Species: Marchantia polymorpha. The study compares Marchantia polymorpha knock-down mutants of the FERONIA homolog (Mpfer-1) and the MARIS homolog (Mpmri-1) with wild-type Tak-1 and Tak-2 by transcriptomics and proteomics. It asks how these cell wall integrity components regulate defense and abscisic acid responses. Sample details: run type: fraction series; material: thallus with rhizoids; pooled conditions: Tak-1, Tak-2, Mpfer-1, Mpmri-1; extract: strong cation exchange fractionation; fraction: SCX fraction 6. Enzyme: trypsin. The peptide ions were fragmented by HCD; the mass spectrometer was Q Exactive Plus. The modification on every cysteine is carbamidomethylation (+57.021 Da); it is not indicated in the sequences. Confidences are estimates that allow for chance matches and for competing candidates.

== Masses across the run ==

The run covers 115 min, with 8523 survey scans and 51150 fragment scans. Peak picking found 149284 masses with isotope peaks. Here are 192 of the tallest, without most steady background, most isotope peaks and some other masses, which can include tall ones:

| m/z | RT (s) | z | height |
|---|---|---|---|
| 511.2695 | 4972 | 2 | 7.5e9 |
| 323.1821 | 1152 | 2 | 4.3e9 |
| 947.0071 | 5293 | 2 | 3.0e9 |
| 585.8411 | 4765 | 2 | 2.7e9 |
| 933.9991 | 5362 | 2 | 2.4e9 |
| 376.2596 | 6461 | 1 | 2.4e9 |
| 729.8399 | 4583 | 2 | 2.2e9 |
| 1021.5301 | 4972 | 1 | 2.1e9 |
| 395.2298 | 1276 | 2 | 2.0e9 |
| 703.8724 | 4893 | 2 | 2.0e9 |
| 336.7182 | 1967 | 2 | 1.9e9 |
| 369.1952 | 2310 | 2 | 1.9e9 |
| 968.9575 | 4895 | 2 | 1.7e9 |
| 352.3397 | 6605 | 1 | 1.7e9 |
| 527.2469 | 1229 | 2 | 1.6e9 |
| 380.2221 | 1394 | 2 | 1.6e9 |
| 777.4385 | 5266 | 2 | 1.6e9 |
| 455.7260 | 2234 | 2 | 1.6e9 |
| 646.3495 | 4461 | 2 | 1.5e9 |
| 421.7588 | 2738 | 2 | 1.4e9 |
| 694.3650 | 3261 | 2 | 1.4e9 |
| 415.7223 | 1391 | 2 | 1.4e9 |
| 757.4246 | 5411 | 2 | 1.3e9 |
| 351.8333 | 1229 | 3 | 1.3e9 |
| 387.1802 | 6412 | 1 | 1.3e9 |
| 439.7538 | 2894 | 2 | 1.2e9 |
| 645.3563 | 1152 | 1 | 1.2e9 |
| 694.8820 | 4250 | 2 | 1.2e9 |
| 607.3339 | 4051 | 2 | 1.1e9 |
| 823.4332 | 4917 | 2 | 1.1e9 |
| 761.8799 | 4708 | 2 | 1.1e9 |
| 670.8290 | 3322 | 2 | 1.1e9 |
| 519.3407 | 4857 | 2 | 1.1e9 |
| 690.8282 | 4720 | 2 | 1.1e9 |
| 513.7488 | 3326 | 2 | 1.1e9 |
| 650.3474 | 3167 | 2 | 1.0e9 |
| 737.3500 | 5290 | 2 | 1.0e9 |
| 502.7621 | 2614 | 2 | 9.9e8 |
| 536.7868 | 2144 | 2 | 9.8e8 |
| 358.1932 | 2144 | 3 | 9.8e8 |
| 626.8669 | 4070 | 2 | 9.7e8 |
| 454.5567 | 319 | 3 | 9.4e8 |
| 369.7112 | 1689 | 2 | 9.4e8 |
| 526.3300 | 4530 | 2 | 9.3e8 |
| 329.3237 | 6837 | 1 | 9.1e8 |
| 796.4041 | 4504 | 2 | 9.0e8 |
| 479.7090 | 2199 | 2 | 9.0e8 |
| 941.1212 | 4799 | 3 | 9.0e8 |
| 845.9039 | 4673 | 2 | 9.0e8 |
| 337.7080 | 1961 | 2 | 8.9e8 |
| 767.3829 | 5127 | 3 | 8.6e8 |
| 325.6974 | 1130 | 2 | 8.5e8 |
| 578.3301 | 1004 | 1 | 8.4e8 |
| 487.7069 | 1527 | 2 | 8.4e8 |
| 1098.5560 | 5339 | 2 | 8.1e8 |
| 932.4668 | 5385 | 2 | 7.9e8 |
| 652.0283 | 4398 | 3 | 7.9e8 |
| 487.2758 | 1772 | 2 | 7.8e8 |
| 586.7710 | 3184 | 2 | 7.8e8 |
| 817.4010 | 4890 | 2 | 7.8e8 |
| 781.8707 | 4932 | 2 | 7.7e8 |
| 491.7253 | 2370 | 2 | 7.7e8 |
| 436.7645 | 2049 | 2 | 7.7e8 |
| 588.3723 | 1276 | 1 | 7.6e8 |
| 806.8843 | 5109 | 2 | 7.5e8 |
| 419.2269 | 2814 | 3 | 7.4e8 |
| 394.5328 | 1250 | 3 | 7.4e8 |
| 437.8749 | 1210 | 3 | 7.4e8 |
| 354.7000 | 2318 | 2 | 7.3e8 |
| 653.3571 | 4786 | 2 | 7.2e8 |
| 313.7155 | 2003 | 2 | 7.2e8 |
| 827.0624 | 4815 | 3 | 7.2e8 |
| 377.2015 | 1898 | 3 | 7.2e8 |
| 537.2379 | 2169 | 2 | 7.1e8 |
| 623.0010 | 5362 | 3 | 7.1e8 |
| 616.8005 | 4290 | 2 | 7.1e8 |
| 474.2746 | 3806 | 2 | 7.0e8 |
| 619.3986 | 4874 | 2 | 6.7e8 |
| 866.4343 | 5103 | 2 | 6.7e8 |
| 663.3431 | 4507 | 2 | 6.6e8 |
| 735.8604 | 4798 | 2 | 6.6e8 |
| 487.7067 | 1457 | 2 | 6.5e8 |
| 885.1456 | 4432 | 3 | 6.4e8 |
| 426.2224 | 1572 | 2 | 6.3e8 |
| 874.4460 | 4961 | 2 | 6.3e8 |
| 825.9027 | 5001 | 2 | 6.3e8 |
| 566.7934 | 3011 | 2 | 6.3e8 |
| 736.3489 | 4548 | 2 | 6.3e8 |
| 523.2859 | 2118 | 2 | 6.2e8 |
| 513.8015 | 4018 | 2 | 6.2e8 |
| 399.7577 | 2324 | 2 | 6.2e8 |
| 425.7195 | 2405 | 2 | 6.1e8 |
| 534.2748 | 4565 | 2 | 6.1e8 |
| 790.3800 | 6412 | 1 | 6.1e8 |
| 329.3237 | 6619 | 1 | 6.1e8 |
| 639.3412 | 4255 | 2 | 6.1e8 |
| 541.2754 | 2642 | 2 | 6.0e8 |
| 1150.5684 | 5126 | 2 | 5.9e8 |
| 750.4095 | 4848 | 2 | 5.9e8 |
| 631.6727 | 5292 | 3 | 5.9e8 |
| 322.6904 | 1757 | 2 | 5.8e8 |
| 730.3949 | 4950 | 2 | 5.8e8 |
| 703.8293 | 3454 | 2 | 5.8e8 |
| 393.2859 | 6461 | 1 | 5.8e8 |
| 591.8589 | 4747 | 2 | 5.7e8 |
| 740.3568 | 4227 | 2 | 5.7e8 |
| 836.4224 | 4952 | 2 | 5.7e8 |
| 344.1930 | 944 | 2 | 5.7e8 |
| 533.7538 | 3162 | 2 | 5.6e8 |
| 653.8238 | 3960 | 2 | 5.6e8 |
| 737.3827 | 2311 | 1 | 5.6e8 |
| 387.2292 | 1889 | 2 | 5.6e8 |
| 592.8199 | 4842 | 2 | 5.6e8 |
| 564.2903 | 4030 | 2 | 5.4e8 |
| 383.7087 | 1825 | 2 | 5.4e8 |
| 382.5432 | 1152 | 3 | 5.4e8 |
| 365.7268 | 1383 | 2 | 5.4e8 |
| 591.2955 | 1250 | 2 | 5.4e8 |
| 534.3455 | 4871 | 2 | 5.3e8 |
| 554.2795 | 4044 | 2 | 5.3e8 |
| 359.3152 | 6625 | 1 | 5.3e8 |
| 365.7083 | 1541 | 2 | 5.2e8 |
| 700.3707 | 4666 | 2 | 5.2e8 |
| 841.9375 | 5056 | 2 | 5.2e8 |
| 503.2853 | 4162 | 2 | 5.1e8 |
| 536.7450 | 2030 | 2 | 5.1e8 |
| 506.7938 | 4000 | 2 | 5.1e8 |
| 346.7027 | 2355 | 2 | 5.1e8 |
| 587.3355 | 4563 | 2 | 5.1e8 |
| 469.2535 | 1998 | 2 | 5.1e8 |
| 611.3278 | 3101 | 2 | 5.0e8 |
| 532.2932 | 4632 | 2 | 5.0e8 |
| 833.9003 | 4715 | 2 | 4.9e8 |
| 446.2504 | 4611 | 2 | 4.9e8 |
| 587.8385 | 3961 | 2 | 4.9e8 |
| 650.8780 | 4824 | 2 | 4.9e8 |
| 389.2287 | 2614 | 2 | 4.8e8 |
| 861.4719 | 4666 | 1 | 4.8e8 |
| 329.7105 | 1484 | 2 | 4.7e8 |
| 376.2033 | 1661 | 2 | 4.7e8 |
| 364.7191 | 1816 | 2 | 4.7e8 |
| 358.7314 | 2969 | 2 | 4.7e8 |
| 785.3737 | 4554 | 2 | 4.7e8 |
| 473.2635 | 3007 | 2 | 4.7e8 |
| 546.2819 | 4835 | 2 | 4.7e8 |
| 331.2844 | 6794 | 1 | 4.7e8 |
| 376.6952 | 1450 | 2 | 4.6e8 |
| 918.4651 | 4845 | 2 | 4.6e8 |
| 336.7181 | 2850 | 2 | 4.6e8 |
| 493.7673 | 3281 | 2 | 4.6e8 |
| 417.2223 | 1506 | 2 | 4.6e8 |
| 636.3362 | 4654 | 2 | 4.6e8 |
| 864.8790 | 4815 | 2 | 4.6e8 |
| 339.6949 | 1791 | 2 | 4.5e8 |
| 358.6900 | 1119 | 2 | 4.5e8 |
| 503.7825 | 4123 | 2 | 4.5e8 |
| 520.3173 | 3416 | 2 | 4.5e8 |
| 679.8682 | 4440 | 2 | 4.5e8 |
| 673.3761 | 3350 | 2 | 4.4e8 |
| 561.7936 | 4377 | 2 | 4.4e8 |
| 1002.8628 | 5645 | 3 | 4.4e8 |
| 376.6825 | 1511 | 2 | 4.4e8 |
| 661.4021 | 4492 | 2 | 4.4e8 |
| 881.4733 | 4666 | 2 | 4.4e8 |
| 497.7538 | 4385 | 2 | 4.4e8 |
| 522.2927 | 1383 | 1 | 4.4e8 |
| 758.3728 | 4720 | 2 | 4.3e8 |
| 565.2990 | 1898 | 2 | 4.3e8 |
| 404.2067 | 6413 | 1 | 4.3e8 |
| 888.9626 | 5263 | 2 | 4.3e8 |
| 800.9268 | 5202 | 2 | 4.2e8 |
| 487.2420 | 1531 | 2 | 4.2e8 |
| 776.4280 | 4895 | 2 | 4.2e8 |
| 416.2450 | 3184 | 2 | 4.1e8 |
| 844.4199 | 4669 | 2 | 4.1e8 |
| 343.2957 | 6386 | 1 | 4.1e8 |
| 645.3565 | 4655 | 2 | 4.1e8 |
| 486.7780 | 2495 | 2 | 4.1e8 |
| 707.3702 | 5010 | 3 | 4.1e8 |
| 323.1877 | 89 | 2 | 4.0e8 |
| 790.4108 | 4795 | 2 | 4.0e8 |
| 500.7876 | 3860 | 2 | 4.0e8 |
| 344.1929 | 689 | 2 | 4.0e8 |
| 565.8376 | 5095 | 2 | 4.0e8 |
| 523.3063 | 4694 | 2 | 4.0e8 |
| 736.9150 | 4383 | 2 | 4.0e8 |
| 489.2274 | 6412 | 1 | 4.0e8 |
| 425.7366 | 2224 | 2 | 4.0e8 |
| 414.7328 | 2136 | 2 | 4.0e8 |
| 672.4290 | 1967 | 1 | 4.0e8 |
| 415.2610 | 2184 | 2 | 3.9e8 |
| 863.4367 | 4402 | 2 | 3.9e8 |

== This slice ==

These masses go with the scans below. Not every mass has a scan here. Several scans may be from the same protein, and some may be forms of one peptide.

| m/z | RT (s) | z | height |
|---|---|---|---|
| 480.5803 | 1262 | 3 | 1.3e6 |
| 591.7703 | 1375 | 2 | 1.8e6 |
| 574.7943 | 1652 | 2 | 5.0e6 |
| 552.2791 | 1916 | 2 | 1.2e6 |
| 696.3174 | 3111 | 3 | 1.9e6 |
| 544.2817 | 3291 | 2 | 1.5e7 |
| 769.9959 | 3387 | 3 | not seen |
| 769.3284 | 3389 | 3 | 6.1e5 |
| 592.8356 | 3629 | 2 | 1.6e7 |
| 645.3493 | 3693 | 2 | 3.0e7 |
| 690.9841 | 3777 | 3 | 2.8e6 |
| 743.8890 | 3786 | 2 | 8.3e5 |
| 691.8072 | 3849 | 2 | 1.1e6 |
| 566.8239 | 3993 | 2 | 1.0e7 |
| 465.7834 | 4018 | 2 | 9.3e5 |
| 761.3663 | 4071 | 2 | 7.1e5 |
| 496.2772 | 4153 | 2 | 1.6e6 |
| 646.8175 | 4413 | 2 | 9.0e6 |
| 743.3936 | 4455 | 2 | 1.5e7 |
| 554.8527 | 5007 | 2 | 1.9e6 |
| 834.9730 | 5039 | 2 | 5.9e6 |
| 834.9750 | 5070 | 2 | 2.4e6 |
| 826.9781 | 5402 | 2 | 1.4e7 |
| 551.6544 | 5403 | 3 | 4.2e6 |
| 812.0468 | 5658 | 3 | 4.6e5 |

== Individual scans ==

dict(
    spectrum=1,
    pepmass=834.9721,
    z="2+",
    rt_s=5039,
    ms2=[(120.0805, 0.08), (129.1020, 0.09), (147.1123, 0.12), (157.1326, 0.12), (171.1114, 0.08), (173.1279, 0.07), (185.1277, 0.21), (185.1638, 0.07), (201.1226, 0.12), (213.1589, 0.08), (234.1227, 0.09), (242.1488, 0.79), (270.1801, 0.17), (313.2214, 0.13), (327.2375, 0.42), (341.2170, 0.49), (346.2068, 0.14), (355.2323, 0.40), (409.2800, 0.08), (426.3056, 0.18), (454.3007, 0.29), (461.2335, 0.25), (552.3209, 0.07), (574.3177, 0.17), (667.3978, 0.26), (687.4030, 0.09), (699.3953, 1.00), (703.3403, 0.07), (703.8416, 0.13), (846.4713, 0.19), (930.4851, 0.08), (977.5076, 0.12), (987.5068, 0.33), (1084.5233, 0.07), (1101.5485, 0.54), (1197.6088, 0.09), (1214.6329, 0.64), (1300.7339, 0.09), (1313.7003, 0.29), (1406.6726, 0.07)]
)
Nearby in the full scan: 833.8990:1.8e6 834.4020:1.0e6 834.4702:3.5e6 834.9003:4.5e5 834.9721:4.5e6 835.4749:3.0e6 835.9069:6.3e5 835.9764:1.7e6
Putative peptide: IAGLVLNGNELLDAQK picked at isotope +1
ID confidence: probable, 90%
Source protein: Nuclear pore protein (AXG93_4360s1360, A0A176W2U5)
Assigned peaks:
- y1-18, 129.1020
- y1, 147.1123
- a2, 157.1326
- int. GL, 171.1114
- b2, 185.1277
- int. LV-28, 185.1638
- int. LV, 213.1589
- b3, 242.1488
- int. GLV, 270.1801
- a4, 327.2375
- int. AGLV, 341.2170
- y3, 346.2068
- b4, 355.2323
- a5, 426.3056
- b5, 454.3007
- y4, 461.2335
- y5, 574.3177
- y6, 687.4030
- y8, 930.4851
- y9, 987.5068
- y10-17, 1084.5233
- y10, 1101.5485
- y11-17, 1197.6088
- y11, 1214.6329
- y12, 1313.7003

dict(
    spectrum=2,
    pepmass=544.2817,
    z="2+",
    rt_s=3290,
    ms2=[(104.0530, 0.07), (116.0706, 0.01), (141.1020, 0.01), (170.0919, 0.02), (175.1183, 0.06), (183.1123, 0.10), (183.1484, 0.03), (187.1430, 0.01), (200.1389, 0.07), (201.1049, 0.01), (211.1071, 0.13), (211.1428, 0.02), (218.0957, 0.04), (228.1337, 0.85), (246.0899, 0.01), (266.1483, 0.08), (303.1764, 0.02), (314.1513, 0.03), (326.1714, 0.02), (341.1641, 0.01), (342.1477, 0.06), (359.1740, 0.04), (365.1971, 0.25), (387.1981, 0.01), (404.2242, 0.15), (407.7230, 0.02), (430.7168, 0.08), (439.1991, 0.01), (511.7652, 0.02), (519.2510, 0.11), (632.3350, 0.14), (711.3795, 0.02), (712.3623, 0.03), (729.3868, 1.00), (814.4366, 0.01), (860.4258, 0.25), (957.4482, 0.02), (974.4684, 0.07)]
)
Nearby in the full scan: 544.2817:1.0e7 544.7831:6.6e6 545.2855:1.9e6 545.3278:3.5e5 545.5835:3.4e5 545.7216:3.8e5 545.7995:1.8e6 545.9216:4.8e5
Putative peptide: LNMPLDTQR
ID confidence: confident, 99%
Source protein: CN hydrolase domain-containing protein (Mp_1g18100, A0AAF6ARF8)
Assigned peaks:
- immonium M, 104.0530
- y1, 175.1183
- int. PL-28, 183.1484
- a2, 200.1389
- b2-17, 211.1071
- int. PL, 211.1428
- int. NM-28, 218.0957
- b2, 228.1337
- int. NM, 246.0899
- y2, 303.1764
- int. PLD, 326.1714
- b3-18, 341.1641
- b3-17, 342.1477
- b3, 359.1740
- y6^2+, 365.1971
- y3-17, 387.1981
- y3, 404.2242
- y7^2+, 430.7168
- b4-17, 439.1991
- y4, 519.2510
- y5, 632.3350
- y6-18, 711.3795
- y6-17, 712.3623
- y6, 729.3868
- y7, 860.4258
- y8-17, 957.4482
- y8, 974.4684

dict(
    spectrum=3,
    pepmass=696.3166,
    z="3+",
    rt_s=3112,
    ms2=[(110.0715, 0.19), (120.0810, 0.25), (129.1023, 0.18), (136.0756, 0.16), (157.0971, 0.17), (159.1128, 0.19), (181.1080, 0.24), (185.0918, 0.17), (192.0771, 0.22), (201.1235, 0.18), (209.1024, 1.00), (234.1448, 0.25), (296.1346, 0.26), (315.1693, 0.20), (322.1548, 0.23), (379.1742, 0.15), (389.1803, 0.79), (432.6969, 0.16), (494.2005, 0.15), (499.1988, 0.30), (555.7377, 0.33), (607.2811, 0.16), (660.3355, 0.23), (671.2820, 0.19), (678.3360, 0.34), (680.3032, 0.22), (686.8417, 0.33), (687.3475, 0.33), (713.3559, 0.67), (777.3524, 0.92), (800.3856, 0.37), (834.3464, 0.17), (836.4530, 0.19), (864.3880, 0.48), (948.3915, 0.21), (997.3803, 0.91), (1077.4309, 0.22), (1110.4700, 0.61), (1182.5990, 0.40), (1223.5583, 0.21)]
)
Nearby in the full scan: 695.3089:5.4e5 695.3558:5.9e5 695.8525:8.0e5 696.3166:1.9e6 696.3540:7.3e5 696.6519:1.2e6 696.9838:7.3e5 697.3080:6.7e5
Putative peptide: GPSESHSDAEILSPSVDGM[+15.9949]R
ID confidence: probable, 90%
Source protein: RNA polymerase II-associated protein 1 C-terminal domain-containing protein (AXG93_2515s1080, A0A176W568)
Assigned peaks:
- immonium H, 110.0715
- int. PS-28, 157.0971
- int. PS, 185.0918
- int. LS, 201.1235
- y2, 322.1548
- y3, 379.1742
- y7^2+, 389.1803
- y8^2+, 432.6969
- y4, 494.2005
- b10^2+, 499.1988
- b11^2+, 555.7377
- y6, 680.3032
- y7-64, 713.3559
- y7, 777.3524
- y8-64, 800.3856
- y8, 864.3880
- b10, 997.3803
- b11, 1110.4700
- b12, 1223.5583

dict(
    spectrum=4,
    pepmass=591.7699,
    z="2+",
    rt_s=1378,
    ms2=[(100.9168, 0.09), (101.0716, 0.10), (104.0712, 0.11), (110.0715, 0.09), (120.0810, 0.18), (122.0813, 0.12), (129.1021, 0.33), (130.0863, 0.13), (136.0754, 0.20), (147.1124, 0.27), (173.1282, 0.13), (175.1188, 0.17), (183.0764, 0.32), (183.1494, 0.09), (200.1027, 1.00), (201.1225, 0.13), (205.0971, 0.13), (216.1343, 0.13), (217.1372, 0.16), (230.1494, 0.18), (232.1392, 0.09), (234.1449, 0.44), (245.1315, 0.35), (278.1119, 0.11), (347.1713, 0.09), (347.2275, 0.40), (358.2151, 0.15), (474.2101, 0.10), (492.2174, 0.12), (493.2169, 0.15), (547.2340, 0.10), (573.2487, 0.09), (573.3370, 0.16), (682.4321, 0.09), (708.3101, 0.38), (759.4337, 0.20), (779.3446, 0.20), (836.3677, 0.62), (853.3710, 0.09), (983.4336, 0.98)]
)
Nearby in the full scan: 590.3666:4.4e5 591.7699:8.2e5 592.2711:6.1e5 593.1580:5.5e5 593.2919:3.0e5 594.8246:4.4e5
Putative peptide: AQFGASQTCGR
ID confidence: confident, 99%
Source protein: Galactose oxidase-like Early set domain-containing protein (AXG93_4875s1460, A0A176WQ48)
Assigned peaks:
- immonium Q, 101.0716
- immonium F, 120.0810
- y1, 175.1188
- b2-17, 183.0764
- b2, 200.1027
- int. FG, 205.0971
- y2, 232.1392
- b3, 347.1713
- y9^2+, 492.2174
- y4, 493.2169
- y6, 708.3101
- y7, 779.3446
- y8, 836.3677
- y9, 983.4336

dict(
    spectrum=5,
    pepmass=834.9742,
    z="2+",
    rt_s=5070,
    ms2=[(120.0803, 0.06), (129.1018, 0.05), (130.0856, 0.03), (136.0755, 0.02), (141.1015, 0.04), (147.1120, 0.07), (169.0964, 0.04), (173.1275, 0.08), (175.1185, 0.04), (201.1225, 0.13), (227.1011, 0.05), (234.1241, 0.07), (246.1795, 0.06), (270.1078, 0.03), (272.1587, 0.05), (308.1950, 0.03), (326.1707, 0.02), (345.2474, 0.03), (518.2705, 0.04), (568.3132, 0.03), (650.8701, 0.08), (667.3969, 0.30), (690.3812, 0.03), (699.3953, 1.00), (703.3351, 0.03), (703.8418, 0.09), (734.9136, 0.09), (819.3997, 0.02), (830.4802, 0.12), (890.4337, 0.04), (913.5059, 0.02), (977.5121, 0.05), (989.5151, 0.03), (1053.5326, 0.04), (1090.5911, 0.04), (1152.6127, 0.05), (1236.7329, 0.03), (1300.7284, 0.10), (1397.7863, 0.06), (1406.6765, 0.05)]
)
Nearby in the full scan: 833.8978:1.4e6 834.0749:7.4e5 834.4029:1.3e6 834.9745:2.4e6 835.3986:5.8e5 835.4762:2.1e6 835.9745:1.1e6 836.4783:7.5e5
Putative peptide: TVAPPLLM[+15.9949]PGMTVVVK
ID confidence: confident, 99%
Source protein: Uncharacterized protein (AXG93_1420s1060, A0A176VXY1)
Assigned peaks:
- y1-18, 129.1018
- y1-17, 130.0856
- int. AP-28, 141.1015
- y1, 147.1120
- int. AP, 169.0964
- a2, 173.1275
- b2, 201.1225
- y2, 246.1795
- b3, 272.1587
- int. PPL, 308.1950
- y3, 345.2474
- int. PPLLM[+15.9949], 568.3132
- y12^2+, 650.8701
- y13-64^2+, 667.3969
- y13-18^2+, 690.3812
- y13^2+, 699.3953
- y14^2+, 734.9136
- y8, 830.4802
- y9, 977.5121
- y10, 1090.5911
- y12-64, 1236.7329
- y12, 1300.7284
- y13, 1397.7863

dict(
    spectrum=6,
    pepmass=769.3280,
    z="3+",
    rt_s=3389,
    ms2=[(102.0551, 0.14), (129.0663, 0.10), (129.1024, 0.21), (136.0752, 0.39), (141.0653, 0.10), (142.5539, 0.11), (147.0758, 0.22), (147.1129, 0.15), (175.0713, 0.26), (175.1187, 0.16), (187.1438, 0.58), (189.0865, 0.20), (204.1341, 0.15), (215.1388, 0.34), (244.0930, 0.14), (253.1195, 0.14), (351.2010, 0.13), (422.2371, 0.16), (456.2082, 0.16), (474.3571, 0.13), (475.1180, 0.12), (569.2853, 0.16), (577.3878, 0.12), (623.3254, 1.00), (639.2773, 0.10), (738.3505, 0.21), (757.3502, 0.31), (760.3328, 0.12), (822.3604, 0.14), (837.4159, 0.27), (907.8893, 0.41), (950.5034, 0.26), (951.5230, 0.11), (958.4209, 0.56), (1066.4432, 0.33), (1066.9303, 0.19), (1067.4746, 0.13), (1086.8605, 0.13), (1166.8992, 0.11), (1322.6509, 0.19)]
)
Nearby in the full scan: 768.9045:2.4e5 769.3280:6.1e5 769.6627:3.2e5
Putative peptide: SSSETGDEERDQVEGYDAFGK
ID confidence: probable, 90%
Source protein: Uncharacterized protein (AXG93_1420s1060, A0A176VXY1)
Assigned peaks:
- immonium E, 102.0551
- y1-18, 129.1024
- immonium Y, 136.0752
- a2, 147.0758
- y1, 147.1129
- b2, 175.0713
- y2, 204.1341
- b3-18, 244.0930
- y3, 351.2010
- y4, 422.2371
- y7, 757.3502
- y16^2+, 907.8893
- y17^2+, 958.4209
- y19^2+, 1066.4432

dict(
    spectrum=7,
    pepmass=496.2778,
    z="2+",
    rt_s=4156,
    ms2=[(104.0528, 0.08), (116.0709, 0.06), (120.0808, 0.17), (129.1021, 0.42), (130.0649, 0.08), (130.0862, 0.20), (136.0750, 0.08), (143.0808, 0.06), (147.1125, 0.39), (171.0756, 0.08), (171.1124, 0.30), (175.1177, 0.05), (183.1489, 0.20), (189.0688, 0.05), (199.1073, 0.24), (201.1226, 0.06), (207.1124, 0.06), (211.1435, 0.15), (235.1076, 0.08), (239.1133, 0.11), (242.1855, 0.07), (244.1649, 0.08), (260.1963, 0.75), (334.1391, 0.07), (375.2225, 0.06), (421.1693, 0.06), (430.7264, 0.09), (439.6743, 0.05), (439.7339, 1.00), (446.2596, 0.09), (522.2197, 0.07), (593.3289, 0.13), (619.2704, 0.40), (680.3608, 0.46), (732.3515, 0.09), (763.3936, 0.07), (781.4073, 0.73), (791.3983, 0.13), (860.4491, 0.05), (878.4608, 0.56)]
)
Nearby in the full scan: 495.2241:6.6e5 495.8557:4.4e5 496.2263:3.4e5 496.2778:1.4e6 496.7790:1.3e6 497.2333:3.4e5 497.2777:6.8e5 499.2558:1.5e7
Putative peptide: IPTSFADLK
ID confidence: confident, 99%
Source protein: RNA polymerase II-associated protein 1 C-terminal domain-containing protein (AXG93_2515s1080, A0A176W568)
Assigned peaks:
- immonium F, 120.0808
- y1-18, 129.1021
- y1-17, 130.0862
- y1, 147.1125
- int. PT-28, 171.1124
- a2, 183.1489
- int. PT, 199.1073
- int. SF-28, 207.1124
- b2, 211.1435
- int. SF, 235.1076
- y2-18, 242.1855
- y2, 260.1963
- int. FAD, 334.1391
- y3, 375.2225
- int. SFAD, 421.1693
- y8-18^2+, 430.7264
- y8^2+, 439.7339
- y4, 446.2596
- y5, 593.3289
- int. PTSFAD, 619.2704
- y6, 680.3608
- b7, 732.3515
- y7-18, 763.3936
- y7, 781.4073
- y8-18, 860.4491
- y8, 878.4608

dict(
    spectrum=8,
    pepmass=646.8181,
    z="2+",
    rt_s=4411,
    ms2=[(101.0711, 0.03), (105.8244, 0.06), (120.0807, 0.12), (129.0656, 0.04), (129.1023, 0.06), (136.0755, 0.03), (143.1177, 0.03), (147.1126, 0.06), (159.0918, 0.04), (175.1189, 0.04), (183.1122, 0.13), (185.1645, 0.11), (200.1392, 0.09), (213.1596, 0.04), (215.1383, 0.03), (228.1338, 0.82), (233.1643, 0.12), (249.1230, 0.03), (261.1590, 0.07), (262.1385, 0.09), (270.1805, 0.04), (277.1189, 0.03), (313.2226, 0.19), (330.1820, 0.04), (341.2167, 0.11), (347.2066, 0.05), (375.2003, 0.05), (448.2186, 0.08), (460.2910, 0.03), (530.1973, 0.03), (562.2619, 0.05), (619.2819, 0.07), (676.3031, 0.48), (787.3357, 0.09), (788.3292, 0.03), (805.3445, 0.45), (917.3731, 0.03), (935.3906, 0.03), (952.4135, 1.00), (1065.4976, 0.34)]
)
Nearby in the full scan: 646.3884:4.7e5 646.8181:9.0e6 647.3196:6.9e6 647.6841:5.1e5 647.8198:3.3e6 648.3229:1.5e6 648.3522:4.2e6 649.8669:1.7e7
Putative peptide: AGVIFEGGNWDK
ID confidence: confident, 99%
Source protein: Uncharacterized protein (AXG93_1420s1060, A0A176VXY1)
Assigned peaks:
- a2, 101.0711
- immonium F, 120.0807
- b2, 129.0656
- y1-18, 129.1023
- y1, 147.1126
- immonium W, 159.0918
- int. VI-28, 185.1645
- a3, 200.1392
- int. VI, 213.1596
- b3, 228.1338
- int. IF-28, 233.1643
- int. FE-28, 249.1230
- int. IF, 261.1590
- y2, 262.1385
- int. GVI, 270.1805
- int. FE, 277.1189
- a4, 313.2226
- b4, 341.2167
- y3, 448.2186
- y4, 562.2619
- y5, 619.2819
- y6, 676.3031
- y7-18, 787.3357
- y7, 805.3445
- y8-17, 935.3906
- y8, 952.4135
- y9, 1065.4976

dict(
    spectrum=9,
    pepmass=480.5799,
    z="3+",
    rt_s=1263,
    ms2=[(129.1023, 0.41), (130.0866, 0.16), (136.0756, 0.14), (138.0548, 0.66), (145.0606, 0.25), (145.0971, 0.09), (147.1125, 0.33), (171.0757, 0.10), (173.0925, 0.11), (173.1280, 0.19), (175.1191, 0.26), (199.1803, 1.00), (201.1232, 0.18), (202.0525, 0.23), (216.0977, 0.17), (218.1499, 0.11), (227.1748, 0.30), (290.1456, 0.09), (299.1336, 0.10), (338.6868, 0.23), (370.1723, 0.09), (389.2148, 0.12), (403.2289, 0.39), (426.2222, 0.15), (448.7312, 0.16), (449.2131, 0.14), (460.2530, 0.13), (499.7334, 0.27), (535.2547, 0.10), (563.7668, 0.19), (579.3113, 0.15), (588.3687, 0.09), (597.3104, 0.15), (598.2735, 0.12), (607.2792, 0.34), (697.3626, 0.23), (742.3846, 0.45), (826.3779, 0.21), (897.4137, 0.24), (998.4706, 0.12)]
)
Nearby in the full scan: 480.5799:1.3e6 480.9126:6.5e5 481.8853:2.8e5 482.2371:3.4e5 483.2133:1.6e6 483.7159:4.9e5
Putative peptide: LLSGATANDHAGNAK
ID confidence: confident, 99%
Source protein: RNA polymerase II-associated protein 1 C-terminal domain-containing protein (AXG93_2515s1080, A0A176W568)
Assigned peaks:
- y1-18, 129.1023
- y1-17, 130.0866
- int. SG, 145.0606
- int. AT-28, 145.0971
- y1, 147.1125
- int. AT, 173.0925
- a2, 199.1803
- y2-17, 201.1232
- int. SGA, 216.0977
- y2, 218.1499
- b2, 227.1748
- y4, 389.2148
- y9^2+, 449.2131
- y5, 460.2530
- y10^2+, 499.7334
- y11^2+, 535.2547
- y12^2+, 563.7668
- y6, 597.3104
- y13-18^2+, 598.2735
- y13^2+, 607.2792
- y8, 826.3779
- y9, 897.4137
- y10, 998.4706

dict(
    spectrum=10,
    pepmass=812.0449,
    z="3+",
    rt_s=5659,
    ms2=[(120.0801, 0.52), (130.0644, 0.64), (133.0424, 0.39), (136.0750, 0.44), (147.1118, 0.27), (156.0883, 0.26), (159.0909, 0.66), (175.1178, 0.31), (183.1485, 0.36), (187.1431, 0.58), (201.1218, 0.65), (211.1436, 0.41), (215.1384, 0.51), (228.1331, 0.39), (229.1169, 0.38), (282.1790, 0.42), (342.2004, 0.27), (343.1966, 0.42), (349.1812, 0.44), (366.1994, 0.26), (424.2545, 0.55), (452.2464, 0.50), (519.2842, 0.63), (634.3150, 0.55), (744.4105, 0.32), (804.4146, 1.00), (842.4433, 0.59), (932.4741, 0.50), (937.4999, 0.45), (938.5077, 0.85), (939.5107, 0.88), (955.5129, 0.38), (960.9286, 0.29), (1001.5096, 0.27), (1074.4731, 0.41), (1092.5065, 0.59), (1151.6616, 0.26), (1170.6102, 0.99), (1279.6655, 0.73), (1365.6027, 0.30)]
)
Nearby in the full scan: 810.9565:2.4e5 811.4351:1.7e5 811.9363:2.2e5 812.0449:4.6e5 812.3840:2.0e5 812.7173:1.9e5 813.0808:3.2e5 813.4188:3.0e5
Putative peptide: MHGGQDFYAANEDRGARAPAGSR
ID confidence: unlikely, 30%
Assigned peaks:
- immonium F, 120.0801
- immonium Y, 136.0750
- y1, 175.1178
- y9, 842.4433

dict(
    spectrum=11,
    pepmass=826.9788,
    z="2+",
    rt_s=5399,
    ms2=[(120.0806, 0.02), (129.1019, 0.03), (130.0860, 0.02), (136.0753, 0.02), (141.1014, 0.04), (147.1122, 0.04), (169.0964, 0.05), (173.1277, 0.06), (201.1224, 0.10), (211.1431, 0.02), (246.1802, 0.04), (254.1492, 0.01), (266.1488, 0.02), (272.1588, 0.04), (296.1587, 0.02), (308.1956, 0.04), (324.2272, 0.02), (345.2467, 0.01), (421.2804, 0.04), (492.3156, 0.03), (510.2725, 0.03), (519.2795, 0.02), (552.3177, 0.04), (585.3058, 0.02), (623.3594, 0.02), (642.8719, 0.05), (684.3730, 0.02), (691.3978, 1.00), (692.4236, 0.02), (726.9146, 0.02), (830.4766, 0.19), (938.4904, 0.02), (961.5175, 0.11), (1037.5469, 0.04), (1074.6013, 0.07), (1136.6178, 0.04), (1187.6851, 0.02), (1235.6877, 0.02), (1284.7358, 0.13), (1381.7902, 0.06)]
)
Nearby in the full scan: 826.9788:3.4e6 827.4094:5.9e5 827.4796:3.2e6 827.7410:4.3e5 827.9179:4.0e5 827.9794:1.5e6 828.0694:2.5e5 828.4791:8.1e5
Compared with scan 5, this peptide measures about 15.99 Da lighter. Shared peaks include scan 5's b2, b3, y1, y2, y3 and y8. Moved by the same mass, divided by the ion's charge: that scan's y9 to 961.5175, y10 to 1074.6013, y12 to 1284.7358, y12^2+ to 642.8719, y13 to 1381.7902.
Putative peptide: TVAPPLLMPGMTVVVK
ID confidence: confident, 99%
Source protein: Uncharacterized protein (AXG93_1420s1060, A0A176VXY1)
Assigned peaks:
- y1-18, 129.1019
- y1-17, 130.0860
- int. AP-28, 141.1014
- y1, 147.1122
- int. AP, 169.0964
- a2, 173.1277
- b2, 201.1224
- int. PL, 211.1431
- y2, 246.1802
- b3-18, 254.1492
- int. APP, 266.1488
- b3, 272.1588
- int. PPL, 308.1956
- int. PLL, 324.2272
- y3, 345.2467
- int. PPLL, 421.2804
- int. PPLLM, 552.3177
- int. PGMTVV, 585.3058
- y12^2+, 642.8719
- y13^2+, 691.3978
- y14^2+, 726.9146
- y8, 830.4766
- y9, 961.5175
- y10, 1074.6013
- y11, 1187.6851
- y12, 1284.7358
- y13, 1381.7902

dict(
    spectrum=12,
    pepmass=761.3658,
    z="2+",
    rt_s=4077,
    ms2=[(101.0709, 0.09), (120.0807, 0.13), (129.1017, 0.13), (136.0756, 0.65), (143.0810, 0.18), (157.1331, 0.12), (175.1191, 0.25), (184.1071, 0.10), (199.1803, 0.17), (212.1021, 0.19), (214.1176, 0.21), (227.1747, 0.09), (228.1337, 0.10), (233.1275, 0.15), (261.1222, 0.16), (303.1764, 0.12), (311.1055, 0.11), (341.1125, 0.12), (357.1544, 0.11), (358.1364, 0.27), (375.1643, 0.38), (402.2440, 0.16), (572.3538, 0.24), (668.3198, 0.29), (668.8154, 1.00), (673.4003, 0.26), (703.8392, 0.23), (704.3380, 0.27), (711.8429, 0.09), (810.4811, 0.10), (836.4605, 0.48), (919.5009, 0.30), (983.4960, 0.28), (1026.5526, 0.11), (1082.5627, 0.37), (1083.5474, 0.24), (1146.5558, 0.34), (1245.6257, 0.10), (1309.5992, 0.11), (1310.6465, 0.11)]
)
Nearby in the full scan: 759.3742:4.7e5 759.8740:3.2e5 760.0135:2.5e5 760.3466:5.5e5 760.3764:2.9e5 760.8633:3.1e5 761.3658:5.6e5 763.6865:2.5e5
Putative peptide: NPYYM[+15.9949]YTGIVQR picked at isotope +1
ID confidence: confident, 99%
Source protein: Uncharacterized protein (AXG93_1420s1060, A0A176VXY1)
Assigned peaks:
- immonium Q, 101.0709
- immonium Y, 136.0756
- y1, 175.1191
- a2, 184.1071
- b2, 212.1021
- int. VQ, 228.1337
- int. PY-28, 233.1275
- int. PY, 261.1222
- y2, 303.1764
- int. YM[+15.9949], 311.1055
- b3-18, 357.1544
- b3-17, 358.1364
- b3, 375.1643
- y3, 402.2440
- y5, 572.3538
- y6, 673.4003
- y11^2+, 703.8392
- y11^2+ 13C, 704.3380
- y7, 836.4605
- y8-64, 919.5009
- y8, 983.4960
- y9-64, 1082.5627
- y9, 1146.5558
- y10-64, 1245.6257

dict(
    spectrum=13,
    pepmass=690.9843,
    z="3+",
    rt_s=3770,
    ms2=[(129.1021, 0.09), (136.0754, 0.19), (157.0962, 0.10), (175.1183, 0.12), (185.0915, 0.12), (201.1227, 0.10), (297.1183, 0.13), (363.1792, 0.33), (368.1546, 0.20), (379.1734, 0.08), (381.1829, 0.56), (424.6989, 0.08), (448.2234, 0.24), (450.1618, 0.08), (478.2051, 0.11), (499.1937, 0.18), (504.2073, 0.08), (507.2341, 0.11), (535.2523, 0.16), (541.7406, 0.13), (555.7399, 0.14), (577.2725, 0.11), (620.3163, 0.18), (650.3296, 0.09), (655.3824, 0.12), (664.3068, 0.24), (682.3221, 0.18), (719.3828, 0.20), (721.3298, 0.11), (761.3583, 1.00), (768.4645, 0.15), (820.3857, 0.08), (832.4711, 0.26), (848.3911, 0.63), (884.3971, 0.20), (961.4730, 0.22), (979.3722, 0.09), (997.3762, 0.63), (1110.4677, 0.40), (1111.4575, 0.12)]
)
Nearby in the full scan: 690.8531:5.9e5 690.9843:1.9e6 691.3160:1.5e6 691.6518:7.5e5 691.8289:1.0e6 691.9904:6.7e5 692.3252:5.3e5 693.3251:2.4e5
Against scan 3, the neutral mass is about 16.00 Da lighter. The peaks in common include that scan's b10, b10^2+, b11 and b11^2+. Shifted by that mass, divided by the ion's charge: scan 3's y3 to 363.1792, y4 to 478.2051, y6 to 664.3068, y7 to 761.3583, y7^2+ to 381.1829.
Putative peptide: GPSESHSDAEILSPSVDGMR
ID confidence: probable, 90%
Source protein: RNA polymerase II-associated protein 1 C-terminal domain-containing protein (AXG93_2515s1080, A0A176W568)
Assigned peaks:
- int. PS-28, 157.0962
- y1, 175.1183
- int. PS, 185.0915
- int. LS, 201.1227
- y3, 363.1792
- y7^2+, 381.1829
- y8^2+, 424.6989
- y4, 478.2051
- b10^2+, 499.1937
- b11^2+, 555.7399
- y5, 577.2725
- y6, 664.3068
- y7, 761.3583
- y8, 848.3911
- y9, 961.4730
- b10-18, 979.3722
- b10, 997.3762
- b11, 1110.4677
Another precursor seems to contribute: YDGNVLVIQGM[+15.9949]R (2+), giving y3 379.1734, b4 450.1618, y4 507.2341, y5 620.3163, y6 719.3828, y7 832.4711

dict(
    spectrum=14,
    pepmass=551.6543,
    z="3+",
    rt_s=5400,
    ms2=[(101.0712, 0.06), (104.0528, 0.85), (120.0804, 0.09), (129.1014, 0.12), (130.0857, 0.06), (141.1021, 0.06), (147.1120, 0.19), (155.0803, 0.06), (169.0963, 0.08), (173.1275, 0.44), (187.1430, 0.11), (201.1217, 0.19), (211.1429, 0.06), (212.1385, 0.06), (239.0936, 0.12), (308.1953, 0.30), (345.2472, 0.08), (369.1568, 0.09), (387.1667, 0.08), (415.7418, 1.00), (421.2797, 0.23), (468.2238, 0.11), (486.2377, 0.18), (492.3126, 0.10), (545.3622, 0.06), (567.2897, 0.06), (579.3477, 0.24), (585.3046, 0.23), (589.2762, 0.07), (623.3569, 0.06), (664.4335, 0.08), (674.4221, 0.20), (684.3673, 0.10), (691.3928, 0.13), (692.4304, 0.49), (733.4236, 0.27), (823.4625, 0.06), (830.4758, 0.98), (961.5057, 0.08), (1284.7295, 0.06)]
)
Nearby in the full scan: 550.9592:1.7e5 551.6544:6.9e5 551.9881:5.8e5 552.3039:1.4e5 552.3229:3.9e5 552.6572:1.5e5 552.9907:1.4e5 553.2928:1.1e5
Same neutral mass as scan 11, in a different charge state and at about the same time. Shared peaks include scan 11's b2, y1, y3, y8, y12 and y13^2+.
Putative peptide: TVAPPLLMPGMTVVVK
ID confidence: confident, 99%
Source protein: Uncharacterized protein (AXG93_1420s1060, A0A176VXY1)
Assigned peaks:
- immonium M, 104.0528
- y1-18, 129.1014
- y1-17, 130.0857
- int. AP-28, 141.1021
- y1, 147.1120
- int. PG, 155.0803
- int. AP, 169.0963
- y3^2+, 173.1275
- b2, 201.1217
- int. PL, 211.1429
- int. PPL, 308.1953
- y3, 345.2472
- int. PGMT, 387.1667
- y8^2+, 415.7418
- int. PPLL, 421.2797
- int. PGMTV, 486.2377
- y5, 545.3622
- b6, 579.3477
- int. PGMTVV, 585.3046
- a7, 664.4335
- b7-18, 674.4221
- y13^2+, 691.3928
- b7, 692.4304
- y7, 733.4236
- b8, 823.4625
- y8, 830.4758
- y12, 1284.7295

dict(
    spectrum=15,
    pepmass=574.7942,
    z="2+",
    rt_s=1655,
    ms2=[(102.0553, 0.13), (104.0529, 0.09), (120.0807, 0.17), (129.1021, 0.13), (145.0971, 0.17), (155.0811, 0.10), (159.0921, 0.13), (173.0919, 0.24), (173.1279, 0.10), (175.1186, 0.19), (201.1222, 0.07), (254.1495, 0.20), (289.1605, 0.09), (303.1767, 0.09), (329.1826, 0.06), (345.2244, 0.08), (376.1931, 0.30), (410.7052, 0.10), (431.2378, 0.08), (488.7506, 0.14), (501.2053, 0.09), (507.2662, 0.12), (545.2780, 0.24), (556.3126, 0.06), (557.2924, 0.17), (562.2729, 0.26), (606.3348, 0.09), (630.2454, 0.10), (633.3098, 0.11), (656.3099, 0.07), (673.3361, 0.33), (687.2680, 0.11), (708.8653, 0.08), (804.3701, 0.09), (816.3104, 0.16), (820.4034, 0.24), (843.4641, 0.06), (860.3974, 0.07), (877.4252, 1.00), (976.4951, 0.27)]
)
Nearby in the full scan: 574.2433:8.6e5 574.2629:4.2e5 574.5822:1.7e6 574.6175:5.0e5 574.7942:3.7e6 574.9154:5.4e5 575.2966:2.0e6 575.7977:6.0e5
Putative peptide: ATVGFQNQQR
ID confidence: confident, 99%
Source protein: RNA polymerase II-associated protein 1 C-terminal domain-containing protein (AXG93_2515s1080, A0A176W568)
Assigned peaks:
- immonium F, 120.0807
- a2, 145.0971
- b2-18, 155.0811
- b2, 173.0919
- int. TV-28, 173.1279
- y1, 175.1186
- int. TV, 201.1222
- b3-18, 254.1495
- y2, 303.1767
- b4, 329.1826
- y6^2+, 410.7052
- y3, 431.2378
- y8^2+, 488.7506
- y4, 545.2780
- y5-17, 656.3099
- y5, 673.3361
- y6, 820.4034
- y7-17, 860.3974
- y7, 877.4252
- y8, 976.4951

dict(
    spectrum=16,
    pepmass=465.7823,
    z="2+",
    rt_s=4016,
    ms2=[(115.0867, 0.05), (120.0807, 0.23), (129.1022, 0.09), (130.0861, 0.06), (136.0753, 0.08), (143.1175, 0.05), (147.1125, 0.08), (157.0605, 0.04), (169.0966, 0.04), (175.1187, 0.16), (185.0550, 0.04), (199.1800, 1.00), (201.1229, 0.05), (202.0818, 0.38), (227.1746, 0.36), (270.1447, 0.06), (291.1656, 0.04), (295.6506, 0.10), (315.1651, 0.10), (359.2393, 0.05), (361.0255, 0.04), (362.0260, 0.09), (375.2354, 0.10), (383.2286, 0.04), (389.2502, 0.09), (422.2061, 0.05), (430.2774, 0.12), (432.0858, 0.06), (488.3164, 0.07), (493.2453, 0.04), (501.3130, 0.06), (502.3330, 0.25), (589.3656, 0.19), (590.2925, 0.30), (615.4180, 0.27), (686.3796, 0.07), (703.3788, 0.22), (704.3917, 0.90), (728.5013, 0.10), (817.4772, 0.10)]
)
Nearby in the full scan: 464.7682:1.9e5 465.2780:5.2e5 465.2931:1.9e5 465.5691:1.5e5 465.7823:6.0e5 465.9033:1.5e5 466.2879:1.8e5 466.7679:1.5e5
Putative peptide: LIDTILSR
ID confidence: probable, 90%
Source protein: RNA polymerase II-associated protein 1 C-terminal domain-containing protein (AXG93_2515s1080, A0A176W568)
Assigned peaks:
- y1, 175.1187
- a2, 199.1800
- int. LS, 201.1229
- b2, 227.1746
- y3, 375.2354
- y4, 488.3164
- y5, 589.3656
- y6-18, 686.3796
- y6, 704.3917
- y7, 817.4772

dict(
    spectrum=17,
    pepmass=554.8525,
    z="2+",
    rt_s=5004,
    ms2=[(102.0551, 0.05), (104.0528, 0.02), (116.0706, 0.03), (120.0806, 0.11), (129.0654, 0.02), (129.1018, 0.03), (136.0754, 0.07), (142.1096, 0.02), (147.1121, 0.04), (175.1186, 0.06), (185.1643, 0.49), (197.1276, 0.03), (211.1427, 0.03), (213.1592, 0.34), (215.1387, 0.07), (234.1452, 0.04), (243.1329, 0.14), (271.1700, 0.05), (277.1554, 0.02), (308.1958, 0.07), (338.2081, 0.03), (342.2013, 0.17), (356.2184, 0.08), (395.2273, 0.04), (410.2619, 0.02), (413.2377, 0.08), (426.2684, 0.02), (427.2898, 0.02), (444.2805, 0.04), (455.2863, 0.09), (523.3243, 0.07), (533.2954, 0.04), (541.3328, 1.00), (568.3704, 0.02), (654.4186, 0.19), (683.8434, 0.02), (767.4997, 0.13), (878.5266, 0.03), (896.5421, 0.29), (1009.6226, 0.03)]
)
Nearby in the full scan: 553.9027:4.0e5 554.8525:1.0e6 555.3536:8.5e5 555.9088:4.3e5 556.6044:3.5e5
Putative peptide: VLELLPPLSK
ID confidence: confident, 99%
Source protein: RNA polymerase II-associated protein 1 C-terminal domain-containing protein (AXG93_2515s1080, A0A176W568)
Assigned peaks:
- immonium E, 102.0551
- y1-18, 129.1018
- y1, 147.1121
- a2, 185.1643
- int. LP, 211.1427
- b2, 213.1592
- int. LE-28, 215.1387
- y2, 234.1452
- int. LE, 243.1329
- y5^2+, 271.1700
- int. LPP, 308.1958
- int. LEL-18, 338.2081
- b3, 342.2013
- int. LEL, 356.2184
- int. PPLS, 395.2273
- y4-18, 426.2684
- a4, 427.2898
- y4, 444.2805
- b4, 455.2863
- y5-18, 523.3243
- y5, 541.3328
- b5, 568.3704
- y6, 654.4186
- y7, 767.4997
- y8-18, 878.5266
- y8, 896.5421
- y9, 1009.6226

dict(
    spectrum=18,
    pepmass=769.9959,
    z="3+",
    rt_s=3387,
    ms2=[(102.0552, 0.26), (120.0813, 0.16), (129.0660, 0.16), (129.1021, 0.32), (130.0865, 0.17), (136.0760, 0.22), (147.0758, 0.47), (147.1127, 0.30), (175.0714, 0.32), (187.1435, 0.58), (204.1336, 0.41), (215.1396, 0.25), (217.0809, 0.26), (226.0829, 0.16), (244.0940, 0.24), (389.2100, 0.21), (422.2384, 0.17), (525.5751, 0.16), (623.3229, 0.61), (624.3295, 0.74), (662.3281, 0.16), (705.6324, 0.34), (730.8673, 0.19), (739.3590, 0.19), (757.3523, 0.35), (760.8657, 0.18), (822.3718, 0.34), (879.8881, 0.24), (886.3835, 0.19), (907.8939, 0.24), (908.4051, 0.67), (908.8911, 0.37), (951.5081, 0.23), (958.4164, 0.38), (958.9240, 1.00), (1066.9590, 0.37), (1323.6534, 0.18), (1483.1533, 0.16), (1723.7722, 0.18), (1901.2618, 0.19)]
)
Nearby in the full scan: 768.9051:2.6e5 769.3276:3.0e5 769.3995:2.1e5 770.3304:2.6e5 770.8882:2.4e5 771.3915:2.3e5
Putative peptide: SSSETGDEERDQVEGYDAFGK picked at isotope +2
ID confidence: probable, 90%
Source protein: Uncharacterized protein (AXG93_1420s1060, A0A176VXY1)
Assigned peaks:
- immonium E, 102.0552
- immonium F, 120.0813
- y1-18, 129.1021
- y1-17, 130.0865
- immonium Y, 136.0760
- a2, 147.0758
- y1, 147.1127
- b2, 175.0714
- y2, 204.1336
- b3-18, 244.0940
- y4, 422.2384
- y7, 757.3523
- y8, 886.3835
- y16^2+, 907.8939
- y17^2+, 958.4164
- y17^2+ 13C, 958.9240

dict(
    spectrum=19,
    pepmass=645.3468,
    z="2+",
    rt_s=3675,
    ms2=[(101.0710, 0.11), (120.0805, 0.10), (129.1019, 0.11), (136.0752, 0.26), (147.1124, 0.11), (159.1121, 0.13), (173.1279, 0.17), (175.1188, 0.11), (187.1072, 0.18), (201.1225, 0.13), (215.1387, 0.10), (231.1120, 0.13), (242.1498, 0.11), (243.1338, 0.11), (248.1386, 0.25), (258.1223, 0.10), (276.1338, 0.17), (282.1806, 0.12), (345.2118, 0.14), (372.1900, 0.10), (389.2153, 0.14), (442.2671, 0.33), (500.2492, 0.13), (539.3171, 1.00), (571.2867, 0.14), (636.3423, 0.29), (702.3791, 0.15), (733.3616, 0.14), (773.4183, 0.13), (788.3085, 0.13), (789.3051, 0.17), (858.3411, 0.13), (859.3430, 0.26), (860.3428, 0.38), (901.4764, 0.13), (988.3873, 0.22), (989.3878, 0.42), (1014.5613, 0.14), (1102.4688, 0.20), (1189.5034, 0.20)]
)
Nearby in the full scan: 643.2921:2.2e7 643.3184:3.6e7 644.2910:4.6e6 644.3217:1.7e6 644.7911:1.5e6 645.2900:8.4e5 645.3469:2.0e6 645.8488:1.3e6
Putative peptide: QFLQAYPPPTK
ID confidence: confident, 99%
Source protein: Uncharacterized protein (AXG93_1420s1060, A0A176VXY1)
Assigned peaks:
- a1, 101.0710
- immonium F, 120.0805
- y1-18, 129.1019
- immonium Y, 136.0752
- y1, 147.1124
- int. LQ, 242.1498
- a2, 248.1386
- b2-18, 258.1223
- b2, 276.1338
- y3, 345.2118
- b3-17, 372.1900
- b3, 389.2153
- y4, 442.2671
- b4-17, 500.2492
- y5, 539.3171
- b5-17, 571.2867
- parent-18^2+, 636.3423
- y6, 702.3791
- b6-18, 733.3616
- y7, 773.4183
- y8, 901.4764
- y9, 1014.5613

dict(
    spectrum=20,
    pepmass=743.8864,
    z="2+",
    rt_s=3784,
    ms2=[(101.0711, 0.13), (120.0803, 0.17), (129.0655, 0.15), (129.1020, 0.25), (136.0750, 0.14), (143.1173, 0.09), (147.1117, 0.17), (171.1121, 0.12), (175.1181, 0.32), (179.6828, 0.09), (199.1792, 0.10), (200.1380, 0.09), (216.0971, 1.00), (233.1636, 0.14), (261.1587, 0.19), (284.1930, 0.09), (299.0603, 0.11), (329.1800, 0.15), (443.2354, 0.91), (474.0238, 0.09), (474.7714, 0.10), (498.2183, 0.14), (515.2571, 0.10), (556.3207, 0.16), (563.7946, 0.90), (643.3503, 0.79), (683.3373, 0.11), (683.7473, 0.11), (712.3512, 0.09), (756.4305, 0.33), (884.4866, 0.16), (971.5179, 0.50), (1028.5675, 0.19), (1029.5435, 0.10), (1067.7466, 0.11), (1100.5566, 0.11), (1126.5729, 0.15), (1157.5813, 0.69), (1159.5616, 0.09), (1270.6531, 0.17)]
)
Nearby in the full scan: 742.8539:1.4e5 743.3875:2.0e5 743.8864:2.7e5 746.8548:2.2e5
Putative peptide: TNIGESQISLPNGR picked at isotope +1
ID confidence: confident, 99%
Source protein: Galactose oxidase-like Early set domain-containing protein (AXG93_4875s1460, A0A176WQ48)
Assigned peaks:
- immonium Q, 101.0711
- int. IG-28, 143.1173
- int. IG, 171.1121
- y1, 175.1181
- b2, 216.0971
- b3, 329.1800
- y4, 443.2354
- b5-17, 498.2183
- y5, 556.3207
- y6, 643.3503
- y7, 756.4305
- y8, 884.4866
- y9, 971.5179
- y10, 1100.5566
- y11, 1157.5813
- y12, 1270.6531

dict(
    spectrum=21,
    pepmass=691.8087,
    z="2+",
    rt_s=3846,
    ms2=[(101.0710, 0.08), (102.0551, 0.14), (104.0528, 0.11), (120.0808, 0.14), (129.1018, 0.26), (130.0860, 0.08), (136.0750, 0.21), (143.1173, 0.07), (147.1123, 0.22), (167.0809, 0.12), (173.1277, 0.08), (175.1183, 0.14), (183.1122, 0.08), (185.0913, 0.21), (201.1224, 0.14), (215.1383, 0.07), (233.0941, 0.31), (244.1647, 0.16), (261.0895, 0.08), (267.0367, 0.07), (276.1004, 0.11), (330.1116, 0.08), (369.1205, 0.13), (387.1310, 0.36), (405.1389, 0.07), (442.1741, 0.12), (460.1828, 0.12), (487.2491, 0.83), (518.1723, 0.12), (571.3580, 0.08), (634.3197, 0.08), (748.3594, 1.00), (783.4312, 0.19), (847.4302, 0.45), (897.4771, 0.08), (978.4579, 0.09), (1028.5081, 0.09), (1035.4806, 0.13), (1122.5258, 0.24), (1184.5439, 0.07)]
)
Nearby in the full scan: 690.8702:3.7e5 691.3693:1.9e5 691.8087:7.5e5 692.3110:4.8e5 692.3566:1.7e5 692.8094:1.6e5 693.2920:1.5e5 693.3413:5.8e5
Putative peptide: EMSGMVGGFPGGEK
ID confidence: confident, 99%
Source protein: Uncharacterized protein (AXG93_1420s1060, A0A176VXY1)
Assigned peaks:
- a1, 102.0551
- immonium M, 104.0528
- immonium F, 120.0808
- y1-18, 129.1018
- y1-17, 130.0860
- y1, 147.1123
- a2, 233.0941
- b2, 261.0895
- int. MSG, 276.1004
- b3-18, 330.1116
- b4-18, 387.1310
- b4, 405.1389
- y5, 487.2491
- b5-18, 518.1723
- y6, 634.3197
- y8, 748.3594
- y9, 847.4302
- y10, 978.4579
- y11, 1035.4806
- y12, 1122.5258

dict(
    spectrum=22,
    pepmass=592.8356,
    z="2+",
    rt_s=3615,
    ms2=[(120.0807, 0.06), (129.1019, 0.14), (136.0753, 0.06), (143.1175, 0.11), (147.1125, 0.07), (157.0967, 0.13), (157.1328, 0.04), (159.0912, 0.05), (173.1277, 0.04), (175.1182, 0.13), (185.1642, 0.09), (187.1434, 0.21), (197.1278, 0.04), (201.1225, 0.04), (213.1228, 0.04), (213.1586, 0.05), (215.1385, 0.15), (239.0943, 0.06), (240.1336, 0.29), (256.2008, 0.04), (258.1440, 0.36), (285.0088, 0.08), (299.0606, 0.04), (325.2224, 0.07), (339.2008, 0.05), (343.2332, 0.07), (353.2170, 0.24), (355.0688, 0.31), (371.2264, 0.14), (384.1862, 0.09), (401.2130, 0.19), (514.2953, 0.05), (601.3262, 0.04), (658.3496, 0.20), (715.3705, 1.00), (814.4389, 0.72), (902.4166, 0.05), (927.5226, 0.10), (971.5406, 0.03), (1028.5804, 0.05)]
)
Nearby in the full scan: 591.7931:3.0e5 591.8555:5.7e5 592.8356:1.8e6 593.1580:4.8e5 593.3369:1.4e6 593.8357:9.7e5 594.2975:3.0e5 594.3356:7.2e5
Putative peptide: GVTIVGGSIPER
ID confidence: confident, 99%
Source protein: CN hydrolase domain-containing protein (Mp_1g18100, A0AAF6ARF8)
Assigned peaks:
- a2, 129.1019
- b2, 157.0967
- int. VT-28, 173.1277
- y1, 175.1182
- int. IV-28, 185.1642
- int. TI-28, 187.1434
- int. TI-18, 197.1278
- int. VT, 201.1225
- int. IV, 213.1586
- int. TI, 215.1385
- b3-18, 240.1336
- b3, 258.1440
- a4, 343.2332
- b4-18, 353.2170
- b4, 371.2264
- y3-17, 384.1862
- y3, 401.2130
- y4, 514.2953
- y5, 601.3262
- y6, 658.3496
- y7, 715.3705
- y8, 814.4389
- y9, 927.5226

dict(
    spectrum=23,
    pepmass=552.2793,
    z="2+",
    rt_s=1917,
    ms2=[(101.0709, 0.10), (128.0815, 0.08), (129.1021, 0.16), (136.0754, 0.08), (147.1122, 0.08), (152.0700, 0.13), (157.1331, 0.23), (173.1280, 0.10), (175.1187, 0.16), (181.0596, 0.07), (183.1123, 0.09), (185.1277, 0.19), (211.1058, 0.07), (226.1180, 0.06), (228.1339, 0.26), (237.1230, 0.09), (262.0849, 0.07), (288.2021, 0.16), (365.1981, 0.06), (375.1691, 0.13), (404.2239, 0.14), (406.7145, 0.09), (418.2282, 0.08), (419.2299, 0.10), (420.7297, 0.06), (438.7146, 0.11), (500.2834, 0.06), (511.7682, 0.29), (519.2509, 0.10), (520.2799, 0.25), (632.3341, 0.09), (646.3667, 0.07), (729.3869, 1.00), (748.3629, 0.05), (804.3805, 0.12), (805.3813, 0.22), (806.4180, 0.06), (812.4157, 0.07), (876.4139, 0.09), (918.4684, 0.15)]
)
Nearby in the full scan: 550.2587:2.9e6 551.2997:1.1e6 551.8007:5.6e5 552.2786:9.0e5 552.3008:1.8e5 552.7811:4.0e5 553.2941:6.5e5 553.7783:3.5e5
Compared with scan 2, this peptide measures about 16.00 Da heavier. Shared peaks include that scan's b2, y1, y3, y4, y5, y6 and y6^2+. Moved by the same mass, divided by the ion's charge: that scan's b3 to 375.1691, y7 to 876.4139, y7^2+ to 438.7146.
Putative peptide: LNM[+15.9949]PLDTQR
ID confidence: confident, 99%
Source protein: CN hydrolase domain-containing protein (Mp_1g18100, A0AAF6ARF8)
Assigned peaks:
- immonium Q, 101.0709
- y1, 175.1187
- b2-17, 211.1058
- b2, 228.1339
- int. NM[+15.9949], 262.0849
- y6^2+, 365.1981
- b3, 375.1691
- y3, 404.2239
- y7-64^2+, 406.7145
- y7^2+, 438.7146
- y4, 519.2509
- parent-64^2+, 520.2799
- y5, 632.3341
- y6, 729.3869
- y7, 876.4139

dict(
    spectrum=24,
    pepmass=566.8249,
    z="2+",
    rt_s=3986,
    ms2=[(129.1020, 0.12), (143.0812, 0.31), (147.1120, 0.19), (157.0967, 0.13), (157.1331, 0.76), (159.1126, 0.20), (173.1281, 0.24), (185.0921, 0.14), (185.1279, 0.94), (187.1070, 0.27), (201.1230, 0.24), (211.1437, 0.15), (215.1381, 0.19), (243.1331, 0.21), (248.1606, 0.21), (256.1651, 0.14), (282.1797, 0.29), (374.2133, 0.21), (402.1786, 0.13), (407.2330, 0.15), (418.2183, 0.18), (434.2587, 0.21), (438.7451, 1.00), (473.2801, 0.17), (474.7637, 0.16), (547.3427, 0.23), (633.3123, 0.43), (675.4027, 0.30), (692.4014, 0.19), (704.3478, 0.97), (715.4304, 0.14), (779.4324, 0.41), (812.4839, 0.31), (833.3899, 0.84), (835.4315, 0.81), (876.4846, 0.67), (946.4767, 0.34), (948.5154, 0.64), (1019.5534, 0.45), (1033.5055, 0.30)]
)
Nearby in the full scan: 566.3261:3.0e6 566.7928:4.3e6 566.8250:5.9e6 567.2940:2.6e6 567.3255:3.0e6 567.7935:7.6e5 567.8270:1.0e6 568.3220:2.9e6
Putative peptide: IALCQLSVTK
ID confidence: confident, 99%
Source protein: CN hydrolase domain-containing protein (Mp_1g18100, A0AAF6ARF8)
Assigned peaks:
- y1-18, 129.1020
- y1, 147.1120
- a2, 157.1331
- b2, 185.1279
- y2, 248.1606
- int. LCQ, 402.1786
- y7^2+, 418.2183
- y4, 434.2587
- y8^2+, 474.7637
- y5, 547.3427
- y6, 675.4027
- y7, 835.4315
- y8, 948.5154
- y9, 1019.5534
Another precursor seems to contribute: VSLEACVQAR (2+), giving b2 187.1070, y3 374.2133, y4 473.2801, y5 633.3123, y6 704.3478, y7 833.3899, y8 946.4767, y9 1033.5055

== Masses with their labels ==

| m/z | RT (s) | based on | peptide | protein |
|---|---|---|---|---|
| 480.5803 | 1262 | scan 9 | LLSGATANDHAGNAK | RNA polymerase II-associated protein 1 C-terminal domain-containing protein (A0A176W568) |
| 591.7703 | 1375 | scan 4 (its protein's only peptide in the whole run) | AQFGASQTCGR | Galactose oxidase-like Early set domain-containing protein (A0A176WQ48) (rests on one peptide) |
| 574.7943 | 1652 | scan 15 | ATVGFQNQQR | RNA polymerase II-associated protein 1 C-terminal domain-containing protein (A0A176W568) |
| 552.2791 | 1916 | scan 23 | LNM[+15.9949]PLDTQR | CN hydrolase domain-containing protein (A0AAF6ARF8) |
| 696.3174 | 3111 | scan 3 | GPSESHSDAEILSPSVDGM[+15.9949]R | RNA polymerase II-associated protein 1 C-terminal domain-containing protein (A0A176W568) |
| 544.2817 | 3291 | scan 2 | LNMPLDTQR | CN hydrolase domain-containing protein (A0AAF6ARF8) |
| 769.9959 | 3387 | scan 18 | SSSETGDEERDQVEGYDAFGK picked at isotope +2 | Uncharacterized protein (A0A176VXY1) |
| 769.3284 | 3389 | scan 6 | SSSETGDEERDQVEGYDAFGK | Uncharacterized protein (A0A176VXY1) |
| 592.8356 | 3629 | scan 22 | GVTIVGGSIPER | CN hydrolase domain-containing protein (A0AAF6ARF8) |
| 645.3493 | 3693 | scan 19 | QFLQAYPPPTK | Uncharacterized protein (A0A176VXY1) |
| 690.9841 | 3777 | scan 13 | GPSESHSDAEILSPSVDGMR | RNA polymerase II-associated protein 1 C-terminal domain-containing protein (A0A176W568) |
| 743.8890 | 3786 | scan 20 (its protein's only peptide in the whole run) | TNIGESQISLPNGR picked at isotope +1 | Galactose oxidase-like Early set domain-containing protein (A0A176WQ48) (rests on one peptide) |
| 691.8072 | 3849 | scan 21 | EMSGMVGGFPGGEK | Uncharacterized protein (A0A176VXY1) |
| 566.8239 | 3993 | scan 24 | IALCQLSVTK | CN hydrolase domain-containing protein (A0AAF6ARF8) |
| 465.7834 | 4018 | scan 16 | LIDTILSR | RNA polymerase II-associated protein 1 C-terminal domain-containing protein (A0A176W568) |
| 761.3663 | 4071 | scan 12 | NPYYM[+15.9949]YTGIVQR picked at isotope +1 | Uncharacterized protein (A0A176VXY1) |
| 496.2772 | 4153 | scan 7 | IPTSFADLK | RNA polymerase II-associated protein 1 C-terminal domain-containing protein (A0A176W568) |
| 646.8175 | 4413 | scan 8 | AGVIFEGGNWDK | Uncharacterized protein (A0A176VXY1) |
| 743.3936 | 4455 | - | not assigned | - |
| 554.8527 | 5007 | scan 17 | VLELLPPLSK | RNA polymerase II-associated protein 1 C-terminal domain-containing protein (A0A176W568) |
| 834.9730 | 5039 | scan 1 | IAGLVLNGNELLDAQK picked at isotope +1 | Nuclear pore protein (A0A176W2U5) |
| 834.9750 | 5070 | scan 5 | TVAPPLLM[+15.9949]PGMTVVVK | Uncharacterized protein (A0A176VXY1) |
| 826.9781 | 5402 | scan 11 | TVAPPLLMPGMTVVVK | Uncharacterized protein (A0A176VXY1) |
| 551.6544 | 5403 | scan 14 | TVAPPLLMPGMTVVVK | Uncharacterized protein (A0A176VXY1) |
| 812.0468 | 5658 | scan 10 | MHGGQDFYAANEDRGARAPAGSR (only a guess) | - |

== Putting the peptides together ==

- Scans 2, 22, 23 and 24: 3 peptides of CN hydrolase domain-containing protein (Mp_1g18100, A0AAF6ARF8). These scans cover residues 82-91, 158-169 and 337-345 of its 358 residues.
- Scans 3, 7, 9, 13, 15, 16 and 17: 6 peptides of RNA polymerase II-associated protein 1 C-terminal domain-containing protein (AXG93_2515s1080, A0A176W568). These scans cover residues 369-388, 536-554, 747-754, 1555-1564 and 1654-1668 of its 1699 residues.
- Scans 4 and 20: 2 peptides of Galactose oxidase-like Early set domain-containing protein (AXG93_4875s1460, A0A176WQ48). These scans cover residues 64-77 and 300-310 of its 569 residues.
- Scans 5, 6, 8, 11, 12, 14, 18, 19 and 21: 6 peptides of Uncharacterized protein (AXG93_1420s1060, A0A176VXY1). These scans cover residues 103-137, 141-151, 172-187, 191-202 and 208-219 of its 253 residues.